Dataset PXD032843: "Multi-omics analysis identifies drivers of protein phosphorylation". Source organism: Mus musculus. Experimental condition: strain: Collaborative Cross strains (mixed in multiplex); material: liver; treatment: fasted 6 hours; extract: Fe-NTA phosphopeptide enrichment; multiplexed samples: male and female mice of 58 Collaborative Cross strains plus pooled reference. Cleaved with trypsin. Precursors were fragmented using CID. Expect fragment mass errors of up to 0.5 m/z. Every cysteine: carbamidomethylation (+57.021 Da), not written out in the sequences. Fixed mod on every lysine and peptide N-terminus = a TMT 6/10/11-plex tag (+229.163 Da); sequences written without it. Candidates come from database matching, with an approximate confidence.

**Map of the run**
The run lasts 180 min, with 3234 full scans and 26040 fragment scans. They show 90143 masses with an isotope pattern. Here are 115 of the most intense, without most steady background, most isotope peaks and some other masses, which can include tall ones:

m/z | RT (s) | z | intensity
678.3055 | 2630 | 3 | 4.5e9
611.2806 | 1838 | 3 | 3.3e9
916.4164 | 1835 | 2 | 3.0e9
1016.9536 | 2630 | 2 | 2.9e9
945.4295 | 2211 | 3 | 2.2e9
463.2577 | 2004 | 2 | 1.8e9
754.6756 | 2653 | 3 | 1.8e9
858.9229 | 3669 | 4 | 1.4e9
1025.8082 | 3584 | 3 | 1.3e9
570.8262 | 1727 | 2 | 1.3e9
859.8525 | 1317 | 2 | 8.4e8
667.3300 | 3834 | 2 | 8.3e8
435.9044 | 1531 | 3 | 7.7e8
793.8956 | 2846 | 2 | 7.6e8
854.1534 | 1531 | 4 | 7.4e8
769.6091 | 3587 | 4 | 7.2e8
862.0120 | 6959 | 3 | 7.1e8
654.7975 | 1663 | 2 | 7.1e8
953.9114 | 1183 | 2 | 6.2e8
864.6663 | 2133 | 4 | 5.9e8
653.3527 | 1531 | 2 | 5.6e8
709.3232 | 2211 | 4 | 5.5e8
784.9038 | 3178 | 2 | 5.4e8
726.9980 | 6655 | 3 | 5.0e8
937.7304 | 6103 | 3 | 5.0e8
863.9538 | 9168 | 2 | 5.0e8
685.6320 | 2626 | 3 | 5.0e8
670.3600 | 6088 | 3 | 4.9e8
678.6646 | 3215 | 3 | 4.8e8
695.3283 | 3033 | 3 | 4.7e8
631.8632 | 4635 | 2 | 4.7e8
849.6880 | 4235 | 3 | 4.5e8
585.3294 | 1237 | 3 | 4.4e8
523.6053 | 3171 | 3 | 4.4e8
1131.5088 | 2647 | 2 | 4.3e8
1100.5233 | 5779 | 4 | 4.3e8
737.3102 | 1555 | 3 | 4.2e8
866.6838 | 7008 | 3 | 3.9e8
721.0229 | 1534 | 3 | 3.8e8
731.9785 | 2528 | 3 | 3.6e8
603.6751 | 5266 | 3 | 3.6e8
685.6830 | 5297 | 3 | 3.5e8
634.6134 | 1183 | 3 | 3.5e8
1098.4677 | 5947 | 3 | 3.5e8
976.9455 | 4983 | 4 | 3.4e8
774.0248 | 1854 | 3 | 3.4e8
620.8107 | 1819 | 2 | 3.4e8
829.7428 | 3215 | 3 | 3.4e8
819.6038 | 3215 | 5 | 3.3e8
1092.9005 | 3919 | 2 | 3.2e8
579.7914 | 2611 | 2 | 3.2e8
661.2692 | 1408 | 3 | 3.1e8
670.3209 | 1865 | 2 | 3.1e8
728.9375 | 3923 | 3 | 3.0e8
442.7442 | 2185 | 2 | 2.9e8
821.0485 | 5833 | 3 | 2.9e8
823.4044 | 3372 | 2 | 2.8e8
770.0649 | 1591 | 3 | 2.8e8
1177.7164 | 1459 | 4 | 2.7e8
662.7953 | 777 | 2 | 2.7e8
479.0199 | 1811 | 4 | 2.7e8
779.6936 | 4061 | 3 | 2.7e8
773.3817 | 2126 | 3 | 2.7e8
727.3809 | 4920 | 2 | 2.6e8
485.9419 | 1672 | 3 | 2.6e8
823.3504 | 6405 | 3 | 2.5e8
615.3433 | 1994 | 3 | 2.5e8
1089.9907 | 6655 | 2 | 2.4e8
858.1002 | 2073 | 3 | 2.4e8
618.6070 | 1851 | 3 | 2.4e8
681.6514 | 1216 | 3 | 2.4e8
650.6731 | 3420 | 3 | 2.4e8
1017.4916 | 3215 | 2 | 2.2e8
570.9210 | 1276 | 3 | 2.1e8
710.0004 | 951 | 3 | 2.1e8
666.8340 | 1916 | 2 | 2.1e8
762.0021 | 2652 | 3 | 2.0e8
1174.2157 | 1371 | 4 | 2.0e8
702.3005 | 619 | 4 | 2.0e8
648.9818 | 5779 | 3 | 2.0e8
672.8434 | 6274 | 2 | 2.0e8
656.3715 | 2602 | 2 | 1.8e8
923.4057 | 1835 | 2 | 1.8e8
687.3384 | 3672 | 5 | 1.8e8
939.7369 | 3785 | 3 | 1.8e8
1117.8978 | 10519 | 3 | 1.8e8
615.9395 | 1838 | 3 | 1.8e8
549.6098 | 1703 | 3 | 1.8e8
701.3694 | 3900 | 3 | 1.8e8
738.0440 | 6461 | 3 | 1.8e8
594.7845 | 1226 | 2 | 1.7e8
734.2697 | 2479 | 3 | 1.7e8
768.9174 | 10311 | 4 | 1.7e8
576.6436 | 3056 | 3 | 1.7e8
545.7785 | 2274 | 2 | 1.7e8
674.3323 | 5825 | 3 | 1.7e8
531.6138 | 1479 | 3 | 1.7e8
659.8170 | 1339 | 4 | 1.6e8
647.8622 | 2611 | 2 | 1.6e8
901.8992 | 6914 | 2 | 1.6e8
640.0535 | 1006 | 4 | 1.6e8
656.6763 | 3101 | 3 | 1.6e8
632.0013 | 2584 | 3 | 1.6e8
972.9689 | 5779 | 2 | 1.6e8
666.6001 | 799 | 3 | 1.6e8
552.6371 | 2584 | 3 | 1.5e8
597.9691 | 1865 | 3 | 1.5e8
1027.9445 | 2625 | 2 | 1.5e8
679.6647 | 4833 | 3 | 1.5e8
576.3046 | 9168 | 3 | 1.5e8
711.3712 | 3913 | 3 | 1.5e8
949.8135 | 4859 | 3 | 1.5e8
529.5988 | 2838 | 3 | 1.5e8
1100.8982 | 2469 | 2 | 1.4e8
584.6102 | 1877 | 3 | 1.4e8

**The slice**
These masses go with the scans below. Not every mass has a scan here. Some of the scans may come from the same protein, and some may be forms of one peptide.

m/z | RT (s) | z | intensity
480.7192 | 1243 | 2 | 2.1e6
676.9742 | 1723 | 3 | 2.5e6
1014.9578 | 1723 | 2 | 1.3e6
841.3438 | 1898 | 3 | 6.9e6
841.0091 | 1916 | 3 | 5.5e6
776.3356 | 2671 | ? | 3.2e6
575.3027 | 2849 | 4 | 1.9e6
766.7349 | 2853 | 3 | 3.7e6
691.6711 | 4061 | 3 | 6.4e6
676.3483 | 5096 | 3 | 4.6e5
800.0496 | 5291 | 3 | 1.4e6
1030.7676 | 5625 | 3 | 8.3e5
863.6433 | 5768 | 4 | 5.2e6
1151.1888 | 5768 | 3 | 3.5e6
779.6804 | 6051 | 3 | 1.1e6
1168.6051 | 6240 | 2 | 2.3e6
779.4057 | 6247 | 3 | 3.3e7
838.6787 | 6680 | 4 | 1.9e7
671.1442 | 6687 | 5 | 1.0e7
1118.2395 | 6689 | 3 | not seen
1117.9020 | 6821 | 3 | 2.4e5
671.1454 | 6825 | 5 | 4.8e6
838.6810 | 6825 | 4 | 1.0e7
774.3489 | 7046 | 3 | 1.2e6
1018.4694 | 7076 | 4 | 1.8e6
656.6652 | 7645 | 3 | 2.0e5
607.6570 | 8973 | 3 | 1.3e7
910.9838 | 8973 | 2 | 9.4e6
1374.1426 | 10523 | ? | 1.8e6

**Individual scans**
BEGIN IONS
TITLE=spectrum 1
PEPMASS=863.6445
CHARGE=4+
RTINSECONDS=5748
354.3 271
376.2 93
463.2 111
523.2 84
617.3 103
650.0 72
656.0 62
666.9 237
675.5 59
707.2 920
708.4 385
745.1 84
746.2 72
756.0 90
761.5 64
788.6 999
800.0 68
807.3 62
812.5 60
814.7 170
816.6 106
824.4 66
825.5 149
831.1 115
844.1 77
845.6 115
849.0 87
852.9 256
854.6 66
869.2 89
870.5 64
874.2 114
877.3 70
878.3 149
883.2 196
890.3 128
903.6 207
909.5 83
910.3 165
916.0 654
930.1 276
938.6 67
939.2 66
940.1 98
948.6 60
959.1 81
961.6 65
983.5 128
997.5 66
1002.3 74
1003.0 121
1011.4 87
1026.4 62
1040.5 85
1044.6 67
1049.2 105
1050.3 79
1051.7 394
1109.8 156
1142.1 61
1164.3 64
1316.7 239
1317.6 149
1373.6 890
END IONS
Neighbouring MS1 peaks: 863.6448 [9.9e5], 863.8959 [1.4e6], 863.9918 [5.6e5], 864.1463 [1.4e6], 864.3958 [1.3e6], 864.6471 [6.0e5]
Peaks accounted for: 354.3: y_4++, 376.2: y_1+, 463.2: y_2+, 675.5: y_9++, 707.2: y_4+, 708.4: y_4+ 13C, 788.6: y_11++, 825.5: b_14-H3PO4++, 852.9: y_12++, 874.2: y_20+++ or b_14++, 890.3: b_15-H3PO4++, 903.6: y_13++, 930.1: b_15-H2O++, 938.6: b_16-H3PO4++, 1011.4: y_15++, 1109.8: b_18++, 1164.3: b_9+, 1316.7: b_21++
Proposed peptide: AISEDSGCDS[Phospho]VTDTEPEDERELPFSK
Confidence: tentative
Close rivals: AIS[Phospho]EDSGCDSVTDTEPEDERELPFSK - speculative; AISEDS[Phospho]GCDSVTDTEPEDERELPFSK - speculative
The site of the modification is ambiguous.
Source protein: Phosphoinositide 3-kinase adapter protein 1 (Pik3ap1, Q9EQ32)

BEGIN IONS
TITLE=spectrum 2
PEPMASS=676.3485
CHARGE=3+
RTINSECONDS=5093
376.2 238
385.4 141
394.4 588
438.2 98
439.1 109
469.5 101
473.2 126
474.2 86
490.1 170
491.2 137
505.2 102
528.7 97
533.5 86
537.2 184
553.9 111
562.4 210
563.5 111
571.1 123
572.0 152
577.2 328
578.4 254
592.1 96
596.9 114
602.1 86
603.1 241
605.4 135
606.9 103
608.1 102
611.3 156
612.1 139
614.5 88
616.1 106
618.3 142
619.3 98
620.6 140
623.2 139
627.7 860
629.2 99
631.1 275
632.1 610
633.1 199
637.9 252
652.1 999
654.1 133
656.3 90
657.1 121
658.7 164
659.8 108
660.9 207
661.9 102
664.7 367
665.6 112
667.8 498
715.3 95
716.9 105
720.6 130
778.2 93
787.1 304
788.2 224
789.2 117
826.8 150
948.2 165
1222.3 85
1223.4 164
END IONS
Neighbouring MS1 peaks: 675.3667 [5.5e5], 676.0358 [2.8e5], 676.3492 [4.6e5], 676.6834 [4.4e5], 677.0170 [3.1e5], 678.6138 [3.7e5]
Peaks accounted for: 376.2: y_1+, 394.4: y_5++ or b_5++, 473.2: y_2-NH3+ or b_2-H2O+, 490.1: y_2+, 577.2: y_3+ or b_8++, 627.7: y_10-H3PO4++, 657.1: b_4-H2O+, 667.8: y_10-H2O++, 720.6: y_11++ or b_12-H3PO4++, 787.1: y_5+
Proposed peptide: TCPSLS[Phospho]PTSPLSNK
Confidence: tentative
Close rivals: TCPSLSPTS[Phospho]PLSNK - tentative; TCPS[Phospho]LSPTSPLSNK - speculative
The site of the modification is ambiguous.
Source protein: E3 SUMO-protein ligase PIAS1 (Pias1, O88907)

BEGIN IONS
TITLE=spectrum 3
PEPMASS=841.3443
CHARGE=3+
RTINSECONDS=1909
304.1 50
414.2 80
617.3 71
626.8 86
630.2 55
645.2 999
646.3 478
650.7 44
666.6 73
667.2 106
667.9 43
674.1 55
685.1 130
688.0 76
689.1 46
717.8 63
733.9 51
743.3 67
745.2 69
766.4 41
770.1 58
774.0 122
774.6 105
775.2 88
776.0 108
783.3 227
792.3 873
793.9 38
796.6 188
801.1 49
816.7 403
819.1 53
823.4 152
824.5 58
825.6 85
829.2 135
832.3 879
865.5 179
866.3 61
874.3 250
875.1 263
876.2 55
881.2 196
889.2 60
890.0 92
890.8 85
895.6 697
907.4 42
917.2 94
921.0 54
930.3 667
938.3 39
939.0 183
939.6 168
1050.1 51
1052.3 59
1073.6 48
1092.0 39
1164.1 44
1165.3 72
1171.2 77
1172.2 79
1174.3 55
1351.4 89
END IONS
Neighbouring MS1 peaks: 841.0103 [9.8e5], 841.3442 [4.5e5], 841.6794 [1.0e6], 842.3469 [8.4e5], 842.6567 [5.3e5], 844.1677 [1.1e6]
Peaks accounted for: 304.1: y_2+, 414.2: b_2+, 617.3: b_10-H3PO4++, 645.2: y_5+, 646.3: y_5+ 13C, 667.2: b_11-H3PO4++, 688.0: y_12-H3PO4++, 745.2: b_5+, 766.4: b_12++, 774.0: y_6+, 774.6: b_13-H3PO4++, 816.7: y_13++, 825.6: b_14-H3PO4++, 832.3: b_6+, 865.5: b_14-H2O++, 874.3: b_14++, 875.1: y_7+, 876.2: y_7+ 13C, 890.0: b_15-H3PO4++, 938.3: b_16-H3PO4++, 939.0: b_15++
Proposed peptide: AISEDSGCDS[Phospho]VTDTEPEDER isolated at M+1
Confidence: fair
Close rivals: AISEDSGCDSVT[Phospho]DTEPEDER isolated at M+1 - speculative; AISEDS[Phospho]GCDSVTDTEPEDER isolated at M+1 - speculative
The site of the modification is ambiguous.
Source protein: Phosphoinositide 3-kinase adapter protein 1 (Pik3ap1, Q9EQ32)

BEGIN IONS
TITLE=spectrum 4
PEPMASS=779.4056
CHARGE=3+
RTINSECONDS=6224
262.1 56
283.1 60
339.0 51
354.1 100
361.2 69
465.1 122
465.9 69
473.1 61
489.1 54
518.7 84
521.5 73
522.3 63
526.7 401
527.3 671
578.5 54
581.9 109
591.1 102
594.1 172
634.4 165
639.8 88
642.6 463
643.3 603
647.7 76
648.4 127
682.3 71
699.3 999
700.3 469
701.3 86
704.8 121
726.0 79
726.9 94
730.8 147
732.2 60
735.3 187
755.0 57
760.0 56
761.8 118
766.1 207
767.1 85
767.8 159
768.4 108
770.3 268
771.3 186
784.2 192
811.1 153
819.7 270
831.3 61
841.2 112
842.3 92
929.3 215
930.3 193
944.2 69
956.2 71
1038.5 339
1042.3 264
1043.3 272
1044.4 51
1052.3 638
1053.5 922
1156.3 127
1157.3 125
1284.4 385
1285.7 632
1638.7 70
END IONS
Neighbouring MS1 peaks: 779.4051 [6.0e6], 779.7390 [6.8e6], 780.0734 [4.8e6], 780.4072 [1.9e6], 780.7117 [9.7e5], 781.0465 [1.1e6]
Peaks accounted for: 262.1: y_2+, 354.1: b_2-H2O+, 361.2: y_3+, 465.1: b_6++, 489.1: y_4+, 521.5: b_7++, 526.7: y_10++, 581.9: y_11-H2O++, 591.1: y_11++, 594.1: b_9-H3PO4++, 643.3: b_9++, 647.7: y_12++, 699.3: y_6+, 700.3: y_6+ 13C, 704.8: y_13++, 735.3: b_12-H3PO4++, 766.1: b_5+, 767.1: b_5+ 13C, 770.3: y_7+, 784.2: b_12++, 819.7: b_13++, 831.3: b_6-H3PO4+, 841.2: y_8+, 929.3: b_6+, 944.2: b_7-H3PO4+, 1038.5: b_17++, 1042.3: b_7+, 1052.3: y_10+, 1156.3: b_8+, 1284.4: b_9+
Proposed peptide: AAS[Phospho]LNYLNQPNAAPLQVSR
Confidence: firm
Close rivals: none close
Source protein: Kinesin light chain 4 (Klc4, Q9DBS5)

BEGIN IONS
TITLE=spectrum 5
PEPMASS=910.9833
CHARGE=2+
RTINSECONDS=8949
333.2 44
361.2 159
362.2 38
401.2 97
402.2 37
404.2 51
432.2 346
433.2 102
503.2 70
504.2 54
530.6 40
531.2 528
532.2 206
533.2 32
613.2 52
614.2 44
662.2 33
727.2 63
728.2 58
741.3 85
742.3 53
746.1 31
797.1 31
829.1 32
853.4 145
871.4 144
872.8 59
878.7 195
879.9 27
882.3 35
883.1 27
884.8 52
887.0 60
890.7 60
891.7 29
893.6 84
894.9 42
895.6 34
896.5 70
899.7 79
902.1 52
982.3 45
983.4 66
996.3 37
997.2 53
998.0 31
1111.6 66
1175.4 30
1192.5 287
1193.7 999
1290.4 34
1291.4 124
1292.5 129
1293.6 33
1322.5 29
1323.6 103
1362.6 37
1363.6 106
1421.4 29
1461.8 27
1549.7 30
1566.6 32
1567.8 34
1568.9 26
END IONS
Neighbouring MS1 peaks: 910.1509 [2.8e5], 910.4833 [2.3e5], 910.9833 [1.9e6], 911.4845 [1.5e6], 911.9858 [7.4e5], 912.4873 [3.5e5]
Peaks accounted for: 333.2: a_1+, 361.2: b_1+, 362.2: b_1+ 13C, 401.2: y_3+, 402.2: y_3+ 13C, 404.2: a_2+, 432.2: b_2+, 433.2: b_2+ 13C, 503.2: a_3+, 531.2: b_3+, 532.2: b_3+ 13C, 613.2: y_5+, 727.2: y_6+, 741.3: b_5+, 742.3: b_5+ 13C, 896.5: y_8-NH3+, 1192.5: y_11-H3PO4+, 1193.7: y_10+, 1322.5: b_11-H3PO4+, 1362.6: y_13-H3PO4+
Proposed peptide: MAVPIS[Phospho]VSNPDLLR
Confidence: fair
Close rivals: MAVPISVS[Phospho]NPDLLR - speculative
The site of the modification is ambiguous.
Source protein: Acetyl-CoA carboxylase 2 (Acacb, E9Q4Z2)

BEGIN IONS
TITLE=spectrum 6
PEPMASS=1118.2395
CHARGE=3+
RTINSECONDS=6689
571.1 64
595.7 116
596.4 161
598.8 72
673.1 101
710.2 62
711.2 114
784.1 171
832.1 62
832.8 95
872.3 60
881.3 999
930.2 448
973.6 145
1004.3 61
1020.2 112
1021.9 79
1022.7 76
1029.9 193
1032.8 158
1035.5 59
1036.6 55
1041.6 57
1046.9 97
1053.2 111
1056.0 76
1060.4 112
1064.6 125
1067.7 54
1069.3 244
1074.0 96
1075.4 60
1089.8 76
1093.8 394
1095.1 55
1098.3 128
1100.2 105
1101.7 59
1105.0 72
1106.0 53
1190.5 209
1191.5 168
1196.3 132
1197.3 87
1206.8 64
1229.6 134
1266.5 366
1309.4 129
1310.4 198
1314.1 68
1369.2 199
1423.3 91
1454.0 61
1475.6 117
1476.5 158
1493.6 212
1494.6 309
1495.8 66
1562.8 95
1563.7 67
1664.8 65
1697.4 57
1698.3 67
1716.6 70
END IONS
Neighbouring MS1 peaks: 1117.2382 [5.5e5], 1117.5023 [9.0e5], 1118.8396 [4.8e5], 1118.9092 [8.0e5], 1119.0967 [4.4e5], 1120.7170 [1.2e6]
Peaks accounted for: 598.8: b_8++, 710.2: b_4+, 784.1: y_13-H3PO4++ or y_12++, 872.3: y_14-H2O++, 881.3: y_14++, 930.2: y_15++, 973.6: y_16++, 1021.9: y_17++, 1032.8: b_17-H3PO4++, 1075.4: y_8-H2O+, 1093.8: y_8+, 1190.5: y_9+, 1191.5: y_9+ 13C, 1196.3: b_8+, 1197.3: b_8+ 13C, 1309.4: b_9+, 1475.6: b_11-H2O+, 1493.6: b_11+, 1664.8: y_13+
Proposed peptide: EVHDELEDLPSPPPPLS[Phospho]PPPTTSPHK isolated at M+1
Confidence: tentative
Close rivals: EVHDELEDLPSPPPPLSPPPTTS[Phospho]PHK isolated at M+1 - speculative
The site of the modification is ambiguous.
Source protein: Gephyrin (Gphn, Q8BUV3)

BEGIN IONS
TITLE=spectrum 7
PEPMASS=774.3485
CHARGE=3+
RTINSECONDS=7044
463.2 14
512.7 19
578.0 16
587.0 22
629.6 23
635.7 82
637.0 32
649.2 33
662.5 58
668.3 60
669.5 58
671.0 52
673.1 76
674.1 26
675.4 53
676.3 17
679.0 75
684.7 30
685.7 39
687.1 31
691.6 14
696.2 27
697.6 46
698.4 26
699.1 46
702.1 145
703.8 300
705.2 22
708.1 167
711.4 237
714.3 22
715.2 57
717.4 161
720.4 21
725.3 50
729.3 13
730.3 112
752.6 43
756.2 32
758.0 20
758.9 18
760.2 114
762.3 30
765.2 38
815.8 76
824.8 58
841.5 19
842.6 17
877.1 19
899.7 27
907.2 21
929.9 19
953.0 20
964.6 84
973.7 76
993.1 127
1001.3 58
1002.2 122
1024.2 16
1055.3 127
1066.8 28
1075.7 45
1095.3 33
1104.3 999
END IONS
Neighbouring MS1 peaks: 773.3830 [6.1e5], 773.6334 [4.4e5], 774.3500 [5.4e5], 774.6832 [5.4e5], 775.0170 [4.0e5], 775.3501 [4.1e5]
Peaks accounted for: 673.1: y_5+, 674.1: y_5+ 13C, 708.1: b_10++, 760.2: y_6+, 907.2: y_7+, 964.6: y_8+
Proposed peptide: HSTELFMDS[Phospho]GFSPLCQR
Confidence: tentative
Close rivals: HS[Phospho]TELFMDSGFSPLCQR - speculative; HST[Phospho]ELFMDSGFSPLCQR - speculative
The site of the modification is ambiguous.
Source protein: Acetyl-CoA carboxylase 2 (Acacb, E9Q4Z2)

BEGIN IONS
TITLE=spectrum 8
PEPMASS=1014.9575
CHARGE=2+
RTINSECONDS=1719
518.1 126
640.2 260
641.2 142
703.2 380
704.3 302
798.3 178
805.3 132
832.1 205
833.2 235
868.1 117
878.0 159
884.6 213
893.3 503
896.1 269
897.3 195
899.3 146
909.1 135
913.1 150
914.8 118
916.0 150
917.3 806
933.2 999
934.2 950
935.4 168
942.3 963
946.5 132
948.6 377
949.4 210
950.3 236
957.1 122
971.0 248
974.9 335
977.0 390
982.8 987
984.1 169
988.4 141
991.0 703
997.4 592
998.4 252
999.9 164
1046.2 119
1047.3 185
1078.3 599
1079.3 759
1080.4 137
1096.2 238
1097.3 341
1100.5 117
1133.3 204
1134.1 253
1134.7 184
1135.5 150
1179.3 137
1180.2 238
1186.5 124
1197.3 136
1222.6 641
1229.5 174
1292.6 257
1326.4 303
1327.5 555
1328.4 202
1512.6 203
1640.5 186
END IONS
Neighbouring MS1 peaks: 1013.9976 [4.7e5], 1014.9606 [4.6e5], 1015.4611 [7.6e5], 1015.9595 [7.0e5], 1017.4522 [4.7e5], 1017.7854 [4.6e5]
Peaks accounted for: 518.1: y_4+, 640.2: b_5-H2O+, 703.2: y_6+, 798.3: b_7-H3PO4+, 832.1: y_7+, 868.1: a_7+, 896.1: b_7+, 897.3: b_7+ 13C, 933.2: y_8+, 1046.2: y_9+, 1078.3: b_9-H2O+, 1096.2: b_9+, 1133.3: y_10+, 1179.3: b_10-H2O+, 1197.3: b_10+, 1326.4: b_11+
Proposed peptide: GQGSVS[Phospho]ASITEGQQNEQ
Confidence: tentative
Close rivals: GQGS[Phospho]VSASITEGQQNEQ - speculative
The site of the modification is ambiguous.
Source protein: Protein SEC13 homolog (Sec13, Q9D1M0)

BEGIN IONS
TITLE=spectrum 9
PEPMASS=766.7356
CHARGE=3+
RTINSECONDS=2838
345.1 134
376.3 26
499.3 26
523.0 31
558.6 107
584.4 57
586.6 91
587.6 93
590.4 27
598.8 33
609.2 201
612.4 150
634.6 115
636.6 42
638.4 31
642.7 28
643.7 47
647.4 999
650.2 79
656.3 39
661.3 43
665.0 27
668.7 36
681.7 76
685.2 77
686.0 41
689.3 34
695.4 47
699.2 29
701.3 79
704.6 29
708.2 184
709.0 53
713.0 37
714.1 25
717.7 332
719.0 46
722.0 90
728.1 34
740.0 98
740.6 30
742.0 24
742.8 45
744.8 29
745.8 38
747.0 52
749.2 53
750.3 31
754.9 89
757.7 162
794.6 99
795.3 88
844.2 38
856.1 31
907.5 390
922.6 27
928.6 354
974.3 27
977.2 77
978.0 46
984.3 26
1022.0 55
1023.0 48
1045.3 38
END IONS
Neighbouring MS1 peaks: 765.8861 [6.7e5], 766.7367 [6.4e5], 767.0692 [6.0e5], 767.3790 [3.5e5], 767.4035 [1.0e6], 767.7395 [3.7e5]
Peaks accounted for: 345.1: b_1+, 376.3: y_1+, 499.3: b_3+, 598.8: y_9++, 612.4: b_4+, 647.4: y_10++, 661.3: y_4+, 722.0: y_11-H2O++, 795.3: y_12++ or y_13-H3PO4++, 907.5: b_7-H3PO4+
Proposed peptide: DPGLPES[Phospho]PPPGQRPSTK
Confidence: firm
Close rivals: none close
Source protein: Pro-interleukin-16 (Il16, O54824)

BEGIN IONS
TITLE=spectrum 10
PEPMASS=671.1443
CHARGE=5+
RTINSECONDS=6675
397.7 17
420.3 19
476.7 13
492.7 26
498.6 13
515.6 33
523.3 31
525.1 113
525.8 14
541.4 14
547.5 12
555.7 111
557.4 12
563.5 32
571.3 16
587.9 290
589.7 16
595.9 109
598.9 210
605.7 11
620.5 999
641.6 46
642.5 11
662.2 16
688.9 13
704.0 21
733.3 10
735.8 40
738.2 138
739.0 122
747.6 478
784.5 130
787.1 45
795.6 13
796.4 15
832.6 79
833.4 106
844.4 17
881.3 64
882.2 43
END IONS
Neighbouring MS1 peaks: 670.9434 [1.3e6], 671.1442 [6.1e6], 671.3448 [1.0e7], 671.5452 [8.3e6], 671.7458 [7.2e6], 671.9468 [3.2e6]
Peaks accounted for: 555.7: y_13+++ or y_14-H3PO4+++, 587.9: y_15-H3PO4+++ or y_14+++, 595.9: y_9++, 598.9: b_8++, 620.5: y_15+++, 704.0: b_10++, 747.6: b_11++, 833.4: y_13++
Proposed peptide: EVHDELEDLPSPPPPLS[Phospho]PPPTTSPHK
Confidence: good
Close rivals: EVHDELEDLPSPPPPLSPPPTTS[Phospho]PHK - speculative
The site of the modification is ambiguous.
Source protein: Gephyrin (Gphn, Q8BUV3)

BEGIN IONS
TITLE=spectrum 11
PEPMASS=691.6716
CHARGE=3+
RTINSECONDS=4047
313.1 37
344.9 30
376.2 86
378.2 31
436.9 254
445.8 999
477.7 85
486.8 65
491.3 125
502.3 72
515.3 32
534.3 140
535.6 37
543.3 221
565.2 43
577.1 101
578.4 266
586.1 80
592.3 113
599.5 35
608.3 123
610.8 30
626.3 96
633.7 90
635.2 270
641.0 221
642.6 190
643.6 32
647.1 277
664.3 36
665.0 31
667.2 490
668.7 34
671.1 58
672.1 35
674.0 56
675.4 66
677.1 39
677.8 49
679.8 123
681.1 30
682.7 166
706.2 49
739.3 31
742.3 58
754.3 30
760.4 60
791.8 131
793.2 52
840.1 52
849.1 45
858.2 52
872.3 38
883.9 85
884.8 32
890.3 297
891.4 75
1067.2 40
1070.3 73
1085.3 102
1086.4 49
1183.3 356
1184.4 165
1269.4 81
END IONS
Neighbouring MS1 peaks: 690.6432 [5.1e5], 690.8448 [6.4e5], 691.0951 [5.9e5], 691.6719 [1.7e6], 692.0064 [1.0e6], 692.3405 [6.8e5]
Peaks accounted for: 376.2: y_1+, 445.8: y_6++, 486.8: b_7-H3PO4++, 491.3: y_2+, 502.3: y_7++, 535.6: b_7++, 543.3: b_8-H3PO4++, 578.4: y_3+, 592.3: b_8++ or b_9-H3PO4++, 608.3: y_9++, 635.2: b_10-H3PO4++, 641.0: b_9++, 679.8: y_10-NH3++ or y_10-H2O++, 706.2: y_4+, 760.4: b_5-H3PO4+, 791.8: b_12++, 793.2: y_5+, 858.2: b_5+, 872.3: y_6-H2O+, 890.3: y_6+, 891.4: y_6+ 13C, 1070.3: b_7+, 1183.3: b_8+, 1184.4: b_8+ 13C, 1269.4: b_10-H3PO4+
Proposed peptide: LTS[Phospho]SCPDLPSQSDK
Confidence: tentative
Close rivals: LTSS[Phospho]CPDLPSQSDK - speculative; LT[Phospho]SSCPDLPSQSDK - speculative
The site of the modification is ambiguous.
Source protein: Syntaxin-17 (Stx17, Q9D0I4)

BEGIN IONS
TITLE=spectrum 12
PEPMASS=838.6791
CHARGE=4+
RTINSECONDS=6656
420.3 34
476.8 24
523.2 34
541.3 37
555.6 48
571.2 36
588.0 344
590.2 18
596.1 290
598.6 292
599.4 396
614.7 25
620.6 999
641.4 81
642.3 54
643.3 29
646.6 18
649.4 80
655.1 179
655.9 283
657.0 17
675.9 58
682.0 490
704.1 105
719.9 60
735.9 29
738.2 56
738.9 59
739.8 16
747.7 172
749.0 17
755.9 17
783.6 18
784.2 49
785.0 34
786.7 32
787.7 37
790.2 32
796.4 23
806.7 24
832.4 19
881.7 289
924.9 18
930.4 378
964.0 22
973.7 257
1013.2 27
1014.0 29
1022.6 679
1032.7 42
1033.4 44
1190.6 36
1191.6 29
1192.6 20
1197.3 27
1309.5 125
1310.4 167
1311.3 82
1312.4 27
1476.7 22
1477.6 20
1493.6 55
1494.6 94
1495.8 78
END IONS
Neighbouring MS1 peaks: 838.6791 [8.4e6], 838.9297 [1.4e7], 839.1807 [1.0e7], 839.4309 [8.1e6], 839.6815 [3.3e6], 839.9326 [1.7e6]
Same neutral mass as scan 10, at another charge and at about the same time. The peaks in common include scan 10's b_8++, b_10++, b_11++, y_9++ and y_15+++.
Peaks accounted for: 420.3: b_5++, 476.8: b_6++, 541.3: b_7++, 588.0: y_14+++ or y_15-H3PO4+++, 596.1: y_9++, 598.6: b_8++, 620.6: y_15+++, 649.4: y_16+++, 682.0: y_17+++, 704.1: b_10++, 747.7: b_11++, 881.7: y_14++ or y_22+++, 930.4: y_15++, 973.7: y_16++, 1032.7: b_17-H3PO4++, 1190.6: y_9+, 1191.6: y_9+ 13C, 1309.5: b_9+, 1493.6: b_11+
Proposed peptide: EVHDELEDLPSPPPPLS[Phospho]PPPTTSPHK
Confidence: good
Close rivals: none close
Source protein: Gephyrin (Gphn, Q8BUV3)

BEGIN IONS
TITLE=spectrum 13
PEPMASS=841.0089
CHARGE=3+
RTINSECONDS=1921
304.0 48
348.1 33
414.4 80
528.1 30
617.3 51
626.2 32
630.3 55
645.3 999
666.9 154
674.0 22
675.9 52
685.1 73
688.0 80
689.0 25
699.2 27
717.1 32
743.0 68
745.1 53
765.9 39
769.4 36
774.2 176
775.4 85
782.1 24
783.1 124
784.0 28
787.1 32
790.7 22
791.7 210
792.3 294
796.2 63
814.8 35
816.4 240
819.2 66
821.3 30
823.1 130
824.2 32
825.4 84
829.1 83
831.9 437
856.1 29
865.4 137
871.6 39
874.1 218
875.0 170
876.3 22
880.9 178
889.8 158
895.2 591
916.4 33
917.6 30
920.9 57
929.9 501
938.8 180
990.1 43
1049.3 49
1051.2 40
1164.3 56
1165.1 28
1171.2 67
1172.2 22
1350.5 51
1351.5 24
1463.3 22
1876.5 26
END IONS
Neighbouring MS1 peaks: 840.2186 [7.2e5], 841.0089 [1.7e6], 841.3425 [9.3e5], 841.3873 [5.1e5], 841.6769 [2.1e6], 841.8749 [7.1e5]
Peaks accounted for: 304.0: y_2+, 414.4: b_2+, 617.3: b_10-H2O++, 645.3: y_5+, 666.9: b_11-H2O++, 675.9: b_11++, 688.0: y_12-H3PO4++, 774.2: y_6+, 796.2: y_14-H3PO4++, 814.8: b_13-H2O++, 816.4: y_13++, 825.4: b_14-H3PO4++, 865.4: b_14-H2O++, 874.1: b_14++, 889.8: b_15-H3PO4++, 929.9: b_15-H2O++, 938.8: b_15++ or b_16-H3PO4++, 1049.3: b_8+, 1164.3: b_9+, 1165.1: b_9+ 13C, 1171.2: y_9+, 1172.2: y_9+ 13C, 1350.5: b_11+, 1351.5: b_11+ 13C
Proposed peptide: AISEDSGCDSVT[Phospho]DTEPEDER
Confidence: fair
Close rivals: AISEDSGCDS[Phospho]VTDTEPEDER - speculative
The site of the modification is ambiguous.
Source protein: Phosphoinositide 3-kinase adapter protein 1 (Pik3ap1, Q9EQ32)

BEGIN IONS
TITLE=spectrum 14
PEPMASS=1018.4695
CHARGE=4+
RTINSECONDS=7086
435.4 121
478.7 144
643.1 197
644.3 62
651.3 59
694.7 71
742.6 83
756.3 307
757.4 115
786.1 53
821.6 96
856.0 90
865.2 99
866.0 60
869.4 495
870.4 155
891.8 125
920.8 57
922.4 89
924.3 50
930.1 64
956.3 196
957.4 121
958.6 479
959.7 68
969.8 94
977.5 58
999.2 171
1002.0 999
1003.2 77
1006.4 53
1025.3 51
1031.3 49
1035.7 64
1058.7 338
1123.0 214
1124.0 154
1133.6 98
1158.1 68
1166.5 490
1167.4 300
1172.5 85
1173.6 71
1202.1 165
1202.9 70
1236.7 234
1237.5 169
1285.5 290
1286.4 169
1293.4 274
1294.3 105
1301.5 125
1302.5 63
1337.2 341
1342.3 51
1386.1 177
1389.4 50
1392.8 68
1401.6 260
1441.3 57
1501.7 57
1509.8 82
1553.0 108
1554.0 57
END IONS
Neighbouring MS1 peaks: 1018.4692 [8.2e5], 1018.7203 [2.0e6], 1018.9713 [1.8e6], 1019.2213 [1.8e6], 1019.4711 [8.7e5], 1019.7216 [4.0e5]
Peaks accounted for: 478.7: b_7++, 643.1: b_4+, 644.3: b_4+ 13C, 694.7: b_11++, 756.3: b_5+, 757.4: b_5+ 13C, 869.4: b_6+, 870.4: b_6+ 13C, 922.4: y_7+, 958.6: y_16++, 1002.0: y_17++, 1058.7: y_18++, 1123.0: y_19++, 1166.5: y_20++, 1172.5: b_9+, 1173.6: b_9+ 13C, 1202.1: y_21++, 1285.5: y_22++, 1301.5: b_10+, 1302.5: b_10+ 13C, 1501.7: b_12+, 1553.0: y_28-H3PO4++
Proposed peptide: VEANLLSSEESLS[Phospho]ASELSGEQLQEHGDHSCLSYR
Confidence: fair
Close rivals: VEANLLSSEES[Phospho]LSASELSGEQLQEHGDHSCLSYR - speculative
The site of the modification is ambiguous.
Source protein: Acetyl-CoA carboxylase 2 (Acacb, E9Q4Z2)

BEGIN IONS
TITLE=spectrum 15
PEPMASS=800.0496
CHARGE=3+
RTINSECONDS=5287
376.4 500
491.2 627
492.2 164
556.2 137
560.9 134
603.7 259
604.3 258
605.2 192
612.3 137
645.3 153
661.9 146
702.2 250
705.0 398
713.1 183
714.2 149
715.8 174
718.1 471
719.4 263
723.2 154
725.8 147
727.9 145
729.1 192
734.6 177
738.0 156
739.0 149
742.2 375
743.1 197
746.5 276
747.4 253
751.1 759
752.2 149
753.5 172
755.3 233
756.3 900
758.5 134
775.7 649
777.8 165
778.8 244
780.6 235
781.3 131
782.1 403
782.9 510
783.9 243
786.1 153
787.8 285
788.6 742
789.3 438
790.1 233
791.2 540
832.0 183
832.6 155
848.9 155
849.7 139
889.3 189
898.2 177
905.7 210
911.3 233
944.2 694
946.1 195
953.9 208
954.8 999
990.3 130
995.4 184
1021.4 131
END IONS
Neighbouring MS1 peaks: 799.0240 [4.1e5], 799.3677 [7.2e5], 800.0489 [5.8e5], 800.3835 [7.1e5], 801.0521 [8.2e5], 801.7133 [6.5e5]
Peaks accounted for: 376.4: y_1+, 491.2: y_2+, 492.2: y_2+ 13C, 604.3: y_3+, 612.3: b_9-H3PO4++, 705.0: b_10++, 718.1: y_4+, 756.3: b_13-H3PO4++, 789.3: y_5+, 790.1: y_14++, 848.9: b_15-H3PO4++, 954.8: b_16++, 1021.4: b_6+
Proposed peptide: IYS[Phospho]FNSANDSGGSANLDK
Confidence: tentative
Close rivals: IYSFNS[Phospho]ANDSGGSANLDK - speculative
The site of the modification is ambiguous.
Source protein: ATP-dependent RNA helicase DHX29 (Dhx29, Q6PGC1)

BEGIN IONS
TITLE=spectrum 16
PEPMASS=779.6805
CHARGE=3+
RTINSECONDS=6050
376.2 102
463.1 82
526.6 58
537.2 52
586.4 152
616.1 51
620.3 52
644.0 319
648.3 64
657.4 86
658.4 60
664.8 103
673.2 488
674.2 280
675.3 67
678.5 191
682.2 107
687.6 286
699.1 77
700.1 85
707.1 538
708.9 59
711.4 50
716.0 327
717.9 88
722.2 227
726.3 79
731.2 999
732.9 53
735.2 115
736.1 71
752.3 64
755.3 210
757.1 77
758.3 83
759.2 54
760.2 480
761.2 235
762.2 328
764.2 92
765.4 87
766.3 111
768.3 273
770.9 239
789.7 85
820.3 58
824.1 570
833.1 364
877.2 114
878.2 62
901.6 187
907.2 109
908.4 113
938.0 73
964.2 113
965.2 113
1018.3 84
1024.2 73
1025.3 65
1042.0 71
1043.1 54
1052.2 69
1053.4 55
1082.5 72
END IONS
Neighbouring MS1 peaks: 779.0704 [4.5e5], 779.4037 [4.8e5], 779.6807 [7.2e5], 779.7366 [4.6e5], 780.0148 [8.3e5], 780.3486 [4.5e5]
Peaks accounted for: 463.1: y_3+, 586.4: b_7++, 644.0: b_8++, 657.4: y_11++, 673.2: y_5+, 674.2: y_5+ 13C, 687.6: b_9++, 716.0: b_10++, 731.2: y_12++, 760.2: y_6+, 761.2: y_6+ 13C, 764.2: b_4+, 789.7: b_11++, 833.1: b_12++, 877.2: b_5+, 878.2: b_5+ 13C, 907.2: y_7+, 938.0: b_14++, 964.2: y_8+, 1018.3: b_15++, 1024.2: b_6+
Proposed peptide: HS[Phospho]TELFM[Oxidation]DSGFSPLCQR
Confidence: tentative
Close rivals: HSTELFM[Oxidation]DS[Phospho]GFSPLCQR - speculative; HST[Phospho]ELFM[Oxidation]DSGFSPLCQR - speculative
The site of the modification is ambiguous.
Source protein: Acetyl-CoA carboxylase 2 (Acacb, E9Q4Z2)

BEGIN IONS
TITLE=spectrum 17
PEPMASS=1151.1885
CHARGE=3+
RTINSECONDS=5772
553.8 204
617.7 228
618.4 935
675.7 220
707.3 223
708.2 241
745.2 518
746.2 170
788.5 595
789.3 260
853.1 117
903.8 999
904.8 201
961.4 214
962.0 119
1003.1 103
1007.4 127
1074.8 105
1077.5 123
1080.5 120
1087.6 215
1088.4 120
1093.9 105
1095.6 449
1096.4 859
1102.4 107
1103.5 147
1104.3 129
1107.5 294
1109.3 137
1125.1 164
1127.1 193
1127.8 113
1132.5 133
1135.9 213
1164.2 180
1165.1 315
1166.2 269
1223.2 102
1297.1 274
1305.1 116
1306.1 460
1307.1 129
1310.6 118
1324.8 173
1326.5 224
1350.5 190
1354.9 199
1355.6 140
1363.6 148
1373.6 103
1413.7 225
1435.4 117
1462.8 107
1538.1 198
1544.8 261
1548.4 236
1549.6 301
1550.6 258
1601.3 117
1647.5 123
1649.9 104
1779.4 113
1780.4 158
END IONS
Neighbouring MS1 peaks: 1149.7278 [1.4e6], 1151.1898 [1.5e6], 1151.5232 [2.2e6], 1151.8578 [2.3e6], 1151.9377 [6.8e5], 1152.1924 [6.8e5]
Peaks accounted for: 707.3: y_4+, 745.2: b_5+, 746.2: b_5+ 13C, 788.5: y_11++, 853.1: y_12++, 903.8: y_13++, 961.4: y_14++, 1087.6: y_7-H2O+, 1088.4: y_7-H2O+ 13C, 1095.6: y_17-H3PO4++, 1125.1: b_19-H3PO4++, 1165.1: b_19-H2O++, 1305.1: y_21-H3PO4++, 1310.6: y_20++
Proposed peptide: AISEDSGCDS[Phospho]VTDTEPEDERELPFSK
Confidence: tentative
Close rivals: AISEDSGCDSVT[Phospho]DTEPEDERELPFSK - speculative
The site of the modification is ambiguous.
Source protein: Phosphoinositide 3-kinase adapter protein 1 (Pik3ap1, Q9EQ32), if the peptide is right

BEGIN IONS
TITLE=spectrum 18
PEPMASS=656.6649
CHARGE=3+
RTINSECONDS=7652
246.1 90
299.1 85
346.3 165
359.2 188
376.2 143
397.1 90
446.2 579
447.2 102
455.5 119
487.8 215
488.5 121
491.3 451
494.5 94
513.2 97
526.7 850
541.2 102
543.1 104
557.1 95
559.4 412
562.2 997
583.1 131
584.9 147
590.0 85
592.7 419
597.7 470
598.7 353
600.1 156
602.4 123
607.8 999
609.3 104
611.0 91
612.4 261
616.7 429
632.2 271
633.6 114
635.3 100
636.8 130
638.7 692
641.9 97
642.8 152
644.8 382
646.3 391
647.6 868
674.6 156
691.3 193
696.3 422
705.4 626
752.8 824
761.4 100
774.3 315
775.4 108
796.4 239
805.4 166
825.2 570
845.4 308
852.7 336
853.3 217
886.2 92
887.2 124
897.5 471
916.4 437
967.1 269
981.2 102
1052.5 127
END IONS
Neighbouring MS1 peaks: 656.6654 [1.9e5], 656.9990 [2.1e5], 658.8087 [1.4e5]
Peaks accounted for: 246.1: y_2+, 359.2: y_3+, 397.1: b_1+, 446.2: y_4+, 447.2: y_4+ 13C, 494.5: y_10++, 513.2: b_9-H3PO4++, 526.7: b_8++, 541.2: y_5-H2O+, 559.4: y_5+, 562.2: b_9++, 597.7: b_10++, 609.3: b_3+, 632.2: y_13++, 646.3: y_6+, 696.3: b_12-H2O++, 705.4: b_12++, 752.8: b_13-H2O++, 774.3: y_7+, 775.4: y_7+ 13C, 796.4: b_14-H2O++, 805.4: b_14++, 845.4: y_8+, 853.3: b_5+, 897.5: b_16++, 916.4: y_9+, 981.2: b_7+, 1052.5: b_8+
Proposed peptide: S[Phospho]PDPFGAAAAQSLSLAR
Confidence: firm
Close rivals: none close
Source protein: TSC22 domain family protein 4 (Tsc22d4, Q9EQN3)

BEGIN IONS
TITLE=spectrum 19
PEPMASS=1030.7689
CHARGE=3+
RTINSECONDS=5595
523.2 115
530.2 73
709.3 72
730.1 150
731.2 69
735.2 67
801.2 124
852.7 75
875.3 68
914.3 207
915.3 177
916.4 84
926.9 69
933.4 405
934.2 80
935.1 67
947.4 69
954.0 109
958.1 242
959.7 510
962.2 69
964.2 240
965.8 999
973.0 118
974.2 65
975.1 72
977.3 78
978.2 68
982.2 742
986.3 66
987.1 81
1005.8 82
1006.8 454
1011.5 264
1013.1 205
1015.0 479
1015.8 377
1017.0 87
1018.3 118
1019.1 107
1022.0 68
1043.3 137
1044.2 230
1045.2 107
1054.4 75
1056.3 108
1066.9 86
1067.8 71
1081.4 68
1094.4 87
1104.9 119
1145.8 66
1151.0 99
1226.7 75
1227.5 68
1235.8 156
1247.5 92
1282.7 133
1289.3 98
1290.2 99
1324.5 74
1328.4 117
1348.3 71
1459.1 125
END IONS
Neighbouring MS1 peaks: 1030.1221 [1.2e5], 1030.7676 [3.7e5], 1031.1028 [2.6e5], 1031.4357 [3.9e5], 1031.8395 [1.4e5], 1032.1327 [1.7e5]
Peaks accounted for: 523.2: y_4+, 530.2: b_3+, 709.3: y_6+, 730.1: b_5+, 731.2: b_5+ 13C, 801.2: b_6+, 914.3: b_7+, 933.4: y_8+, 934.2: y_8+ 13C, 958.1: b_15++, 964.2: y_9-H3PO4+, 965.8: b_16-H3PO4++, 975.1: y_17-H3PO4++, 1005.8: b_16-H2O++, 1015.0: b_16++, 1043.3: b_8+, 1044.2: y_9-H2O+, 1045.2: y_9-H2O+ 13C, 1235.8: b_21-H3PO4++, 1247.5: b_10+, 1289.3: y_11+, 1290.2: y_11+ 13C
Proposed peptide: GQDTVAIEGFT[Phospho]DEENIES[Phospho]GGEGQYR
Confidence: good
Close rivals: none close
Source protein: Glutamine and serine-rich protein 1 (Qser1, A0A338P6K9)

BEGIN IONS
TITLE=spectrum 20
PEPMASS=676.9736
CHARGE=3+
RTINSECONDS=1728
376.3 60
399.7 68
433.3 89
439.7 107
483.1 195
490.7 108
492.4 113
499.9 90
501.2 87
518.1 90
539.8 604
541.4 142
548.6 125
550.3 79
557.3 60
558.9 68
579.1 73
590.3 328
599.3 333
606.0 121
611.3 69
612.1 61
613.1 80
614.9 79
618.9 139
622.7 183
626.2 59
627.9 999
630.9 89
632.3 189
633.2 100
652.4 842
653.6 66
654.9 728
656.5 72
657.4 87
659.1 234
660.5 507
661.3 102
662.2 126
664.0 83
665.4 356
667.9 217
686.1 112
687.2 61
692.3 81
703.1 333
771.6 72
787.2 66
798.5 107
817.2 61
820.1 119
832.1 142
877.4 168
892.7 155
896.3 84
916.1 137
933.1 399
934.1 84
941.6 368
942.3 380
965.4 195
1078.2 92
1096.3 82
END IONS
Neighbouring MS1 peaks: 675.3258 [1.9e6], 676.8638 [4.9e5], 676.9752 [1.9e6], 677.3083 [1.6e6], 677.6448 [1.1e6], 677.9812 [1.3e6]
Peaks accounted for: 483.1: b_8-H2O++, 492.4: b_8++, 499.9: b_9-H3PO4++ or y_4-H2O+, 518.1: y_4+, 539.8: b_9-H2O++, 548.6: b_9++, 550.3: b_10-H3PO4++, 590.3: b_10-H2O++, 599.3: b_10++, 614.9: b_11-H3PO4++, 654.9: b_11-H2O++, 664.0: b_11++, 686.1: y_6-NH3+, 687.2: y_6-NH3+ 13C, 692.3: b_12++, 703.1: y_6+, 820.1: b_14++, 832.1: y_7+, 877.4: b_15++, 892.7: b_16-H3PO4++, 896.3: b_7+, 933.1: y_8+, 934.1: y_8+ 13C, 942.3: b_16++, 1096.3: b_9+
Proposed peptide: GQGS[Phospho]VSASITEGQQNEQ
Confidence: tentative
Close rivals: GQGSVS[Phospho]ASITEGQQNEQ - speculative
The site of the modification is ambiguous.
Source protein: Protein SEC13 homolog (Sec13, Q9D1M0)

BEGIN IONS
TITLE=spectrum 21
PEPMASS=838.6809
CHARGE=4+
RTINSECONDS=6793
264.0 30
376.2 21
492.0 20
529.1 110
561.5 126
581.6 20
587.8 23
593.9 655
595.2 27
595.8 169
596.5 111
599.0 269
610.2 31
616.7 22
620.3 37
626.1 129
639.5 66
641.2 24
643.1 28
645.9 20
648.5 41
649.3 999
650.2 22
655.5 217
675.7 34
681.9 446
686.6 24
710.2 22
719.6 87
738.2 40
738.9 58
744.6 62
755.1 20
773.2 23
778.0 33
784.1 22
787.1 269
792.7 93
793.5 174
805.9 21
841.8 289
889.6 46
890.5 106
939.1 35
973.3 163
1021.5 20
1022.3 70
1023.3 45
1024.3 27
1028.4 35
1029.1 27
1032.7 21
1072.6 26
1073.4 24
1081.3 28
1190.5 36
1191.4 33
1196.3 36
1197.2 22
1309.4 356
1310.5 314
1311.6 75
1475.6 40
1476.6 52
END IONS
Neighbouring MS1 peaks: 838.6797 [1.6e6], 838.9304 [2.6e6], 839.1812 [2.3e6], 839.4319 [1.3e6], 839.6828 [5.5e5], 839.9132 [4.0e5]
Same precursor as scan 12, but 2 min later. A modification may sit on another residue here, which would move the fragments between the two sites. Shared peaks include that scan's b_8++, b_9+, y_9+, y_9++ and y_17+++.
Peaks accounted for: 376.2: y_1+, 529.1: y_13+++, 561.5: y_14+++, 593.9: y_15+++, 595.2: b_3+, 595.8: y_9++, 599.0: b_8++, 610.2: y_3+, 639.5: y_10++, 649.3: y_17-H3PO4+++ or y_16+++, 655.5: b_9++, 681.9: y_17+++, 719.6: y_18+++, 744.6: y_12++, 787.1: b_12-H3PO4++, 792.7: y_13++, 841.8: y_14++, 890.5: y_15++, 973.3: y_17-H3PO4++ or y_16++, 1022.3: y_17++, 1032.7: b_17-H3PO4++, 1190.5: y_9+, 1191.4: y_9+ 13C, 1309.4: b_9+, 1310.5: b_9+ 13C, 1475.6: b_11-H3PO4+
Proposed peptide: EVHDELEDLPS[Phospho]PPPPLSPPPTTSPHK
Confidence: firm
Close rivals: none close
Source protein: Gephyrin (Gphn, Q8BUV3)

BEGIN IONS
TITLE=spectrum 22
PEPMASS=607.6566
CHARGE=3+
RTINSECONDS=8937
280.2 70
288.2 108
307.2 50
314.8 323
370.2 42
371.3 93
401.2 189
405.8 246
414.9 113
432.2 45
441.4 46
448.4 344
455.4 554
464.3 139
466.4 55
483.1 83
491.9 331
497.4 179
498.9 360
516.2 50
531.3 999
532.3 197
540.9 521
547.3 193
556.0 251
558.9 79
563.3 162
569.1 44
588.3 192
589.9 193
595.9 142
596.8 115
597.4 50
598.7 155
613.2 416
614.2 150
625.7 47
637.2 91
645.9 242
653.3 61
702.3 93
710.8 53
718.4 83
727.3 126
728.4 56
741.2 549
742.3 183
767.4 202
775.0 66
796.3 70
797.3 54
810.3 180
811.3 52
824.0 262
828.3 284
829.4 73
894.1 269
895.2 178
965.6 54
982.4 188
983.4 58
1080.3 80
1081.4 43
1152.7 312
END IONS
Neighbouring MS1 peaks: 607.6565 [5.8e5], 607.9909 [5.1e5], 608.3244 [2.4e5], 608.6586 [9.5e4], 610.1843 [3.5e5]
Peaks accounted for: 288.2: y_2+, 307.2: y_5++, 314.8: b_4++, 371.3: b_5++, 401.2: y_3+, 432.2: b_2+, 448.4: y_8-H3PO4++, 455.4: b_7-H2O++, 464.3: b_7++, 491.9: y_9-H3PO4++, 497.4: y_8++, 498.9: b_8-H3PO4++, 516.2: y_4+, 531.3: b_3+, 532.3: b_3+ 13C, 540.9: y_9++, 556.0: b_9-H3PO4++, 588.3: y_10-H2O++, 595.9: b_9-H2O++, 613.2: y_5+, 614.2: y_5+ 13C, 645.9: y_11++, 653.3: b_10++, 710.8: b_11++, 718.4: b_12-H3PO4++, 727.3: y_6+, 728.4: y_6+ 13C, 741.2: b_5+, 742.3: b_5+ 13C, 767.4: b_12++, 775.0: b_13-H3PO4++, 796.3: y_7-H3PO4+, 810.3: b_6-H2O+, 811.3: b_6-H2O+ 13C, 824.0: b_13++, 828.3: b_6+, 829.4: b_6+ 13C, 894.1: y_7+, 895.2: y_7+ 13C, 982.4: y_9-H3PO4+, 983.4: y_9-H3PO4+ 13C, 1080.3: y_9+, 1081.4: y_9+ 13C
Proposed peptide: MAVPISVS[Phospho]NPDLLR
Confidence: firm
Close rivals: none close
Source protein: Acetyl-CoA carboxylase 2 (Acacb, E9Q4Z2)

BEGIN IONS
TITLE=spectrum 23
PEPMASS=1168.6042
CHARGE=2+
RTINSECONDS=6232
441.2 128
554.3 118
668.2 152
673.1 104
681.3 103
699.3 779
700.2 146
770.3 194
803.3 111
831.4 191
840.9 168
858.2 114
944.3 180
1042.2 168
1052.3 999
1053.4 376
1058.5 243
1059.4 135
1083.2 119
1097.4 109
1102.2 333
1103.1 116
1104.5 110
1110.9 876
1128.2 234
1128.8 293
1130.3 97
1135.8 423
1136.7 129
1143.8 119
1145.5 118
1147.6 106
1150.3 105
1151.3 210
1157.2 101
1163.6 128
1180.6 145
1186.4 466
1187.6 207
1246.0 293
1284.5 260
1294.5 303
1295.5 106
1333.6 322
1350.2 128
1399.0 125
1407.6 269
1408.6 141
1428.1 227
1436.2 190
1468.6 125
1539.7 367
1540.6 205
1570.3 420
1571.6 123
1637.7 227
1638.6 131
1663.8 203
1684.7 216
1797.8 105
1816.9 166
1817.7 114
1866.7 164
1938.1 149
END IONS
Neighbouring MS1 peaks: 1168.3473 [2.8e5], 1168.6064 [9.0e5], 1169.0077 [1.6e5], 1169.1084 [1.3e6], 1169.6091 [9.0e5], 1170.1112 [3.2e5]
The same neutral mass as scan 4, at another charge and at about the same time. Shared peaks include that scan's b_7+, b_9+, y_6+, y_7+ and y_10+.
Peaks accounted for: 441.2: b_3-H3PO4+, 554.3: b_4-H3PO4+, 668.2: b_5-H3PO4+, 681.3: y_6-H2O+, 699.3: y_6+, 700.2: y_6+ 13C, 770.3: y_7+, 831.4: b_6-H3PO4+, 944.3: b_7-H3PO4+, 1042.2: b_7+, 1052.3: y_10+, 1053.4: y_10+ 13C, 1058.5: b_8-H3PO4+, 1059.4: b_8-H3PO4+ 13C, 1180.6: y_11+, 1186.4: b_9-H3PO4+, 1187.6: b_9-H3PO4+ 13C, 1284.5: b_9+, 1294.5: y_12+, 1295.5: y_12+ 13C, 1407.6: y_13+, 1408.6: y_13+ 13C, 1468.6: b_12-H3PO4+, 1539.7: b_13-H3PO4+, 1540.6: b_13-H3PO4+ 13C, 1637.7: b_13+, 1638.6: b_13+ 13C, 1684.7: y_15+, 1797.8: y_16+
Proposed peptide: AAS[Phospho]LNYLNQPNAAPLQVSR
Confidence: firm
Close rivals: none close
Source protein: Kinesin light chain 4 (Klc4, Q9DBS5)

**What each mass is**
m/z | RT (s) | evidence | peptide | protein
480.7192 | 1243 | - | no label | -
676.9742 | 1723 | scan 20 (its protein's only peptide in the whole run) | GQGS[Phospho]VSASITEGQQNEQ (site uncertain) | Sec13 (rests on one peptide)
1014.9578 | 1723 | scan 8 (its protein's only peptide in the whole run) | GQGSVS[Phospho]ASITEGQQNEQ (site uncertain) | Sec13 (rests on one peptide)
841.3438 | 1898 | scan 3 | AISEDSGCDS[Phospho]VTDTEPEDER isolated at M+1 (site uncertain) | Pik3ap1
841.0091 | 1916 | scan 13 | AISEDSGCDSVT[Phospho]DTEPEDER (site uncertain) | Pik3ap1
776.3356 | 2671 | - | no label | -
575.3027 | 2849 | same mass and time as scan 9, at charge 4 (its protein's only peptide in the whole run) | DPGLPES[Phospho]PPPGQRPSTK | Il16 (rests on one peptide)
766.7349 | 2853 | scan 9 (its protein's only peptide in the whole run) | DPGLPES[Phospho]PPPGQRPSTK | Il16 (rests on one peptide)
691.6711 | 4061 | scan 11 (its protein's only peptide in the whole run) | LTS[Phospho]SCPDLPSQSDK (site uncertain) | Stx17 (rests on one peptide)
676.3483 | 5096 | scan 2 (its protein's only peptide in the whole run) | TCPSLS[Phospho]PTSPLSNK (site uncertain) | Pias1 (rests on one peptide)
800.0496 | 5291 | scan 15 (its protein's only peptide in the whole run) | IYS[Phospho]FNSANDSGGSANLDK (site uncertain) | Dhx29 (rests on one peptide)
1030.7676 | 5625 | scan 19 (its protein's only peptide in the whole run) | GQDTVAIEGFT[Phospho]DEENIES[Phospho]GGEGQYR | Qser1 (rests on one peptide)
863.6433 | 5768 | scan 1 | AISEDSGCDS[Phospho]VTDTEPEDERELPFSK (site uncertain) | Pik3ap1
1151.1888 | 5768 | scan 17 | AISEDSGCDS[Phospho]VTDTEPEDERELPFSK (only a guess) | Pik3ap1, if the peptide is right
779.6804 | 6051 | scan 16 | HS[Phospho]TELFM[Oxidation]DSGFSPLCQR (site uncertain) | Acacb
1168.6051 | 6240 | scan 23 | AAS[Phospho]LNYLNQPNAAPLQVSR | Klc4
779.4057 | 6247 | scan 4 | AAS[Phospho]LNYLNQPNAAPLQVSR | Klc4
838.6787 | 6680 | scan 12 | EVHDELEDLPSPPPPLS[Phospho]PPPTTSPHK | Gphn
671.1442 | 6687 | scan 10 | EVHDELEDLPSPPPPLS[Phospho]PPPTTSPHK (site uncertain) | Gphn
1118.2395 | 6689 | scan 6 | EVHDELEDLPSPPPPLS[Phospho]PPPTTSPHK isolated at M+1 (site uncertain) | Gphn
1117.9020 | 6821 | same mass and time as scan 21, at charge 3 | EVHDELEDLPS[Phospho]PPPPLSPPPTTSPHK | Gphn
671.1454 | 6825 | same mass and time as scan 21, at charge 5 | EVHDELEDLPS[Phospho]PPPPLSPPPTTSPHK | Gphn
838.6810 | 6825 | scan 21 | EVHDELEDLPS[Phospho]PPPPLSPPPTTSPHK | Gphn
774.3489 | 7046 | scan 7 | HSTELFMDS[Phospho]GFSPLCQR (site uncertain) | Acacb
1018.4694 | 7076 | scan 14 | VEANLLSSEESLS[Phospho]ASELSGEQLQEHGDHSCLSYR (site uncertain) | Acacb
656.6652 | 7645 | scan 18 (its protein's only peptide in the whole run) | S[Phospho]PDPFGAAAAQSLSLAR | Tsc22d4 (rests on one peptide)
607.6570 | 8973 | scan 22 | MAVPISVS[Phospho]NPDLLR | Acacb
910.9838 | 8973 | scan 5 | MAVPIS[Phospho]VSNPDLLR (site uncertain) | Acacb
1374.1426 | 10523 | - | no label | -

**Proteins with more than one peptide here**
- Scans 1, 3 and 13: 2 peptides of Phosphoinositide 3-kinase adapter protein 1 (Pik3ap1, Q9EQ32). These scans cover residues 141-166 of its 811 residues. Scan 17 may belong here too.
- Scans 5, 7, 14, 16 and 22: 3 peptides of Acetyl-CoA carboxylase 2 (Acacb, E9Q4Z2). These scans cover residues 37-70 and 1325-1355 of its 2448 residues.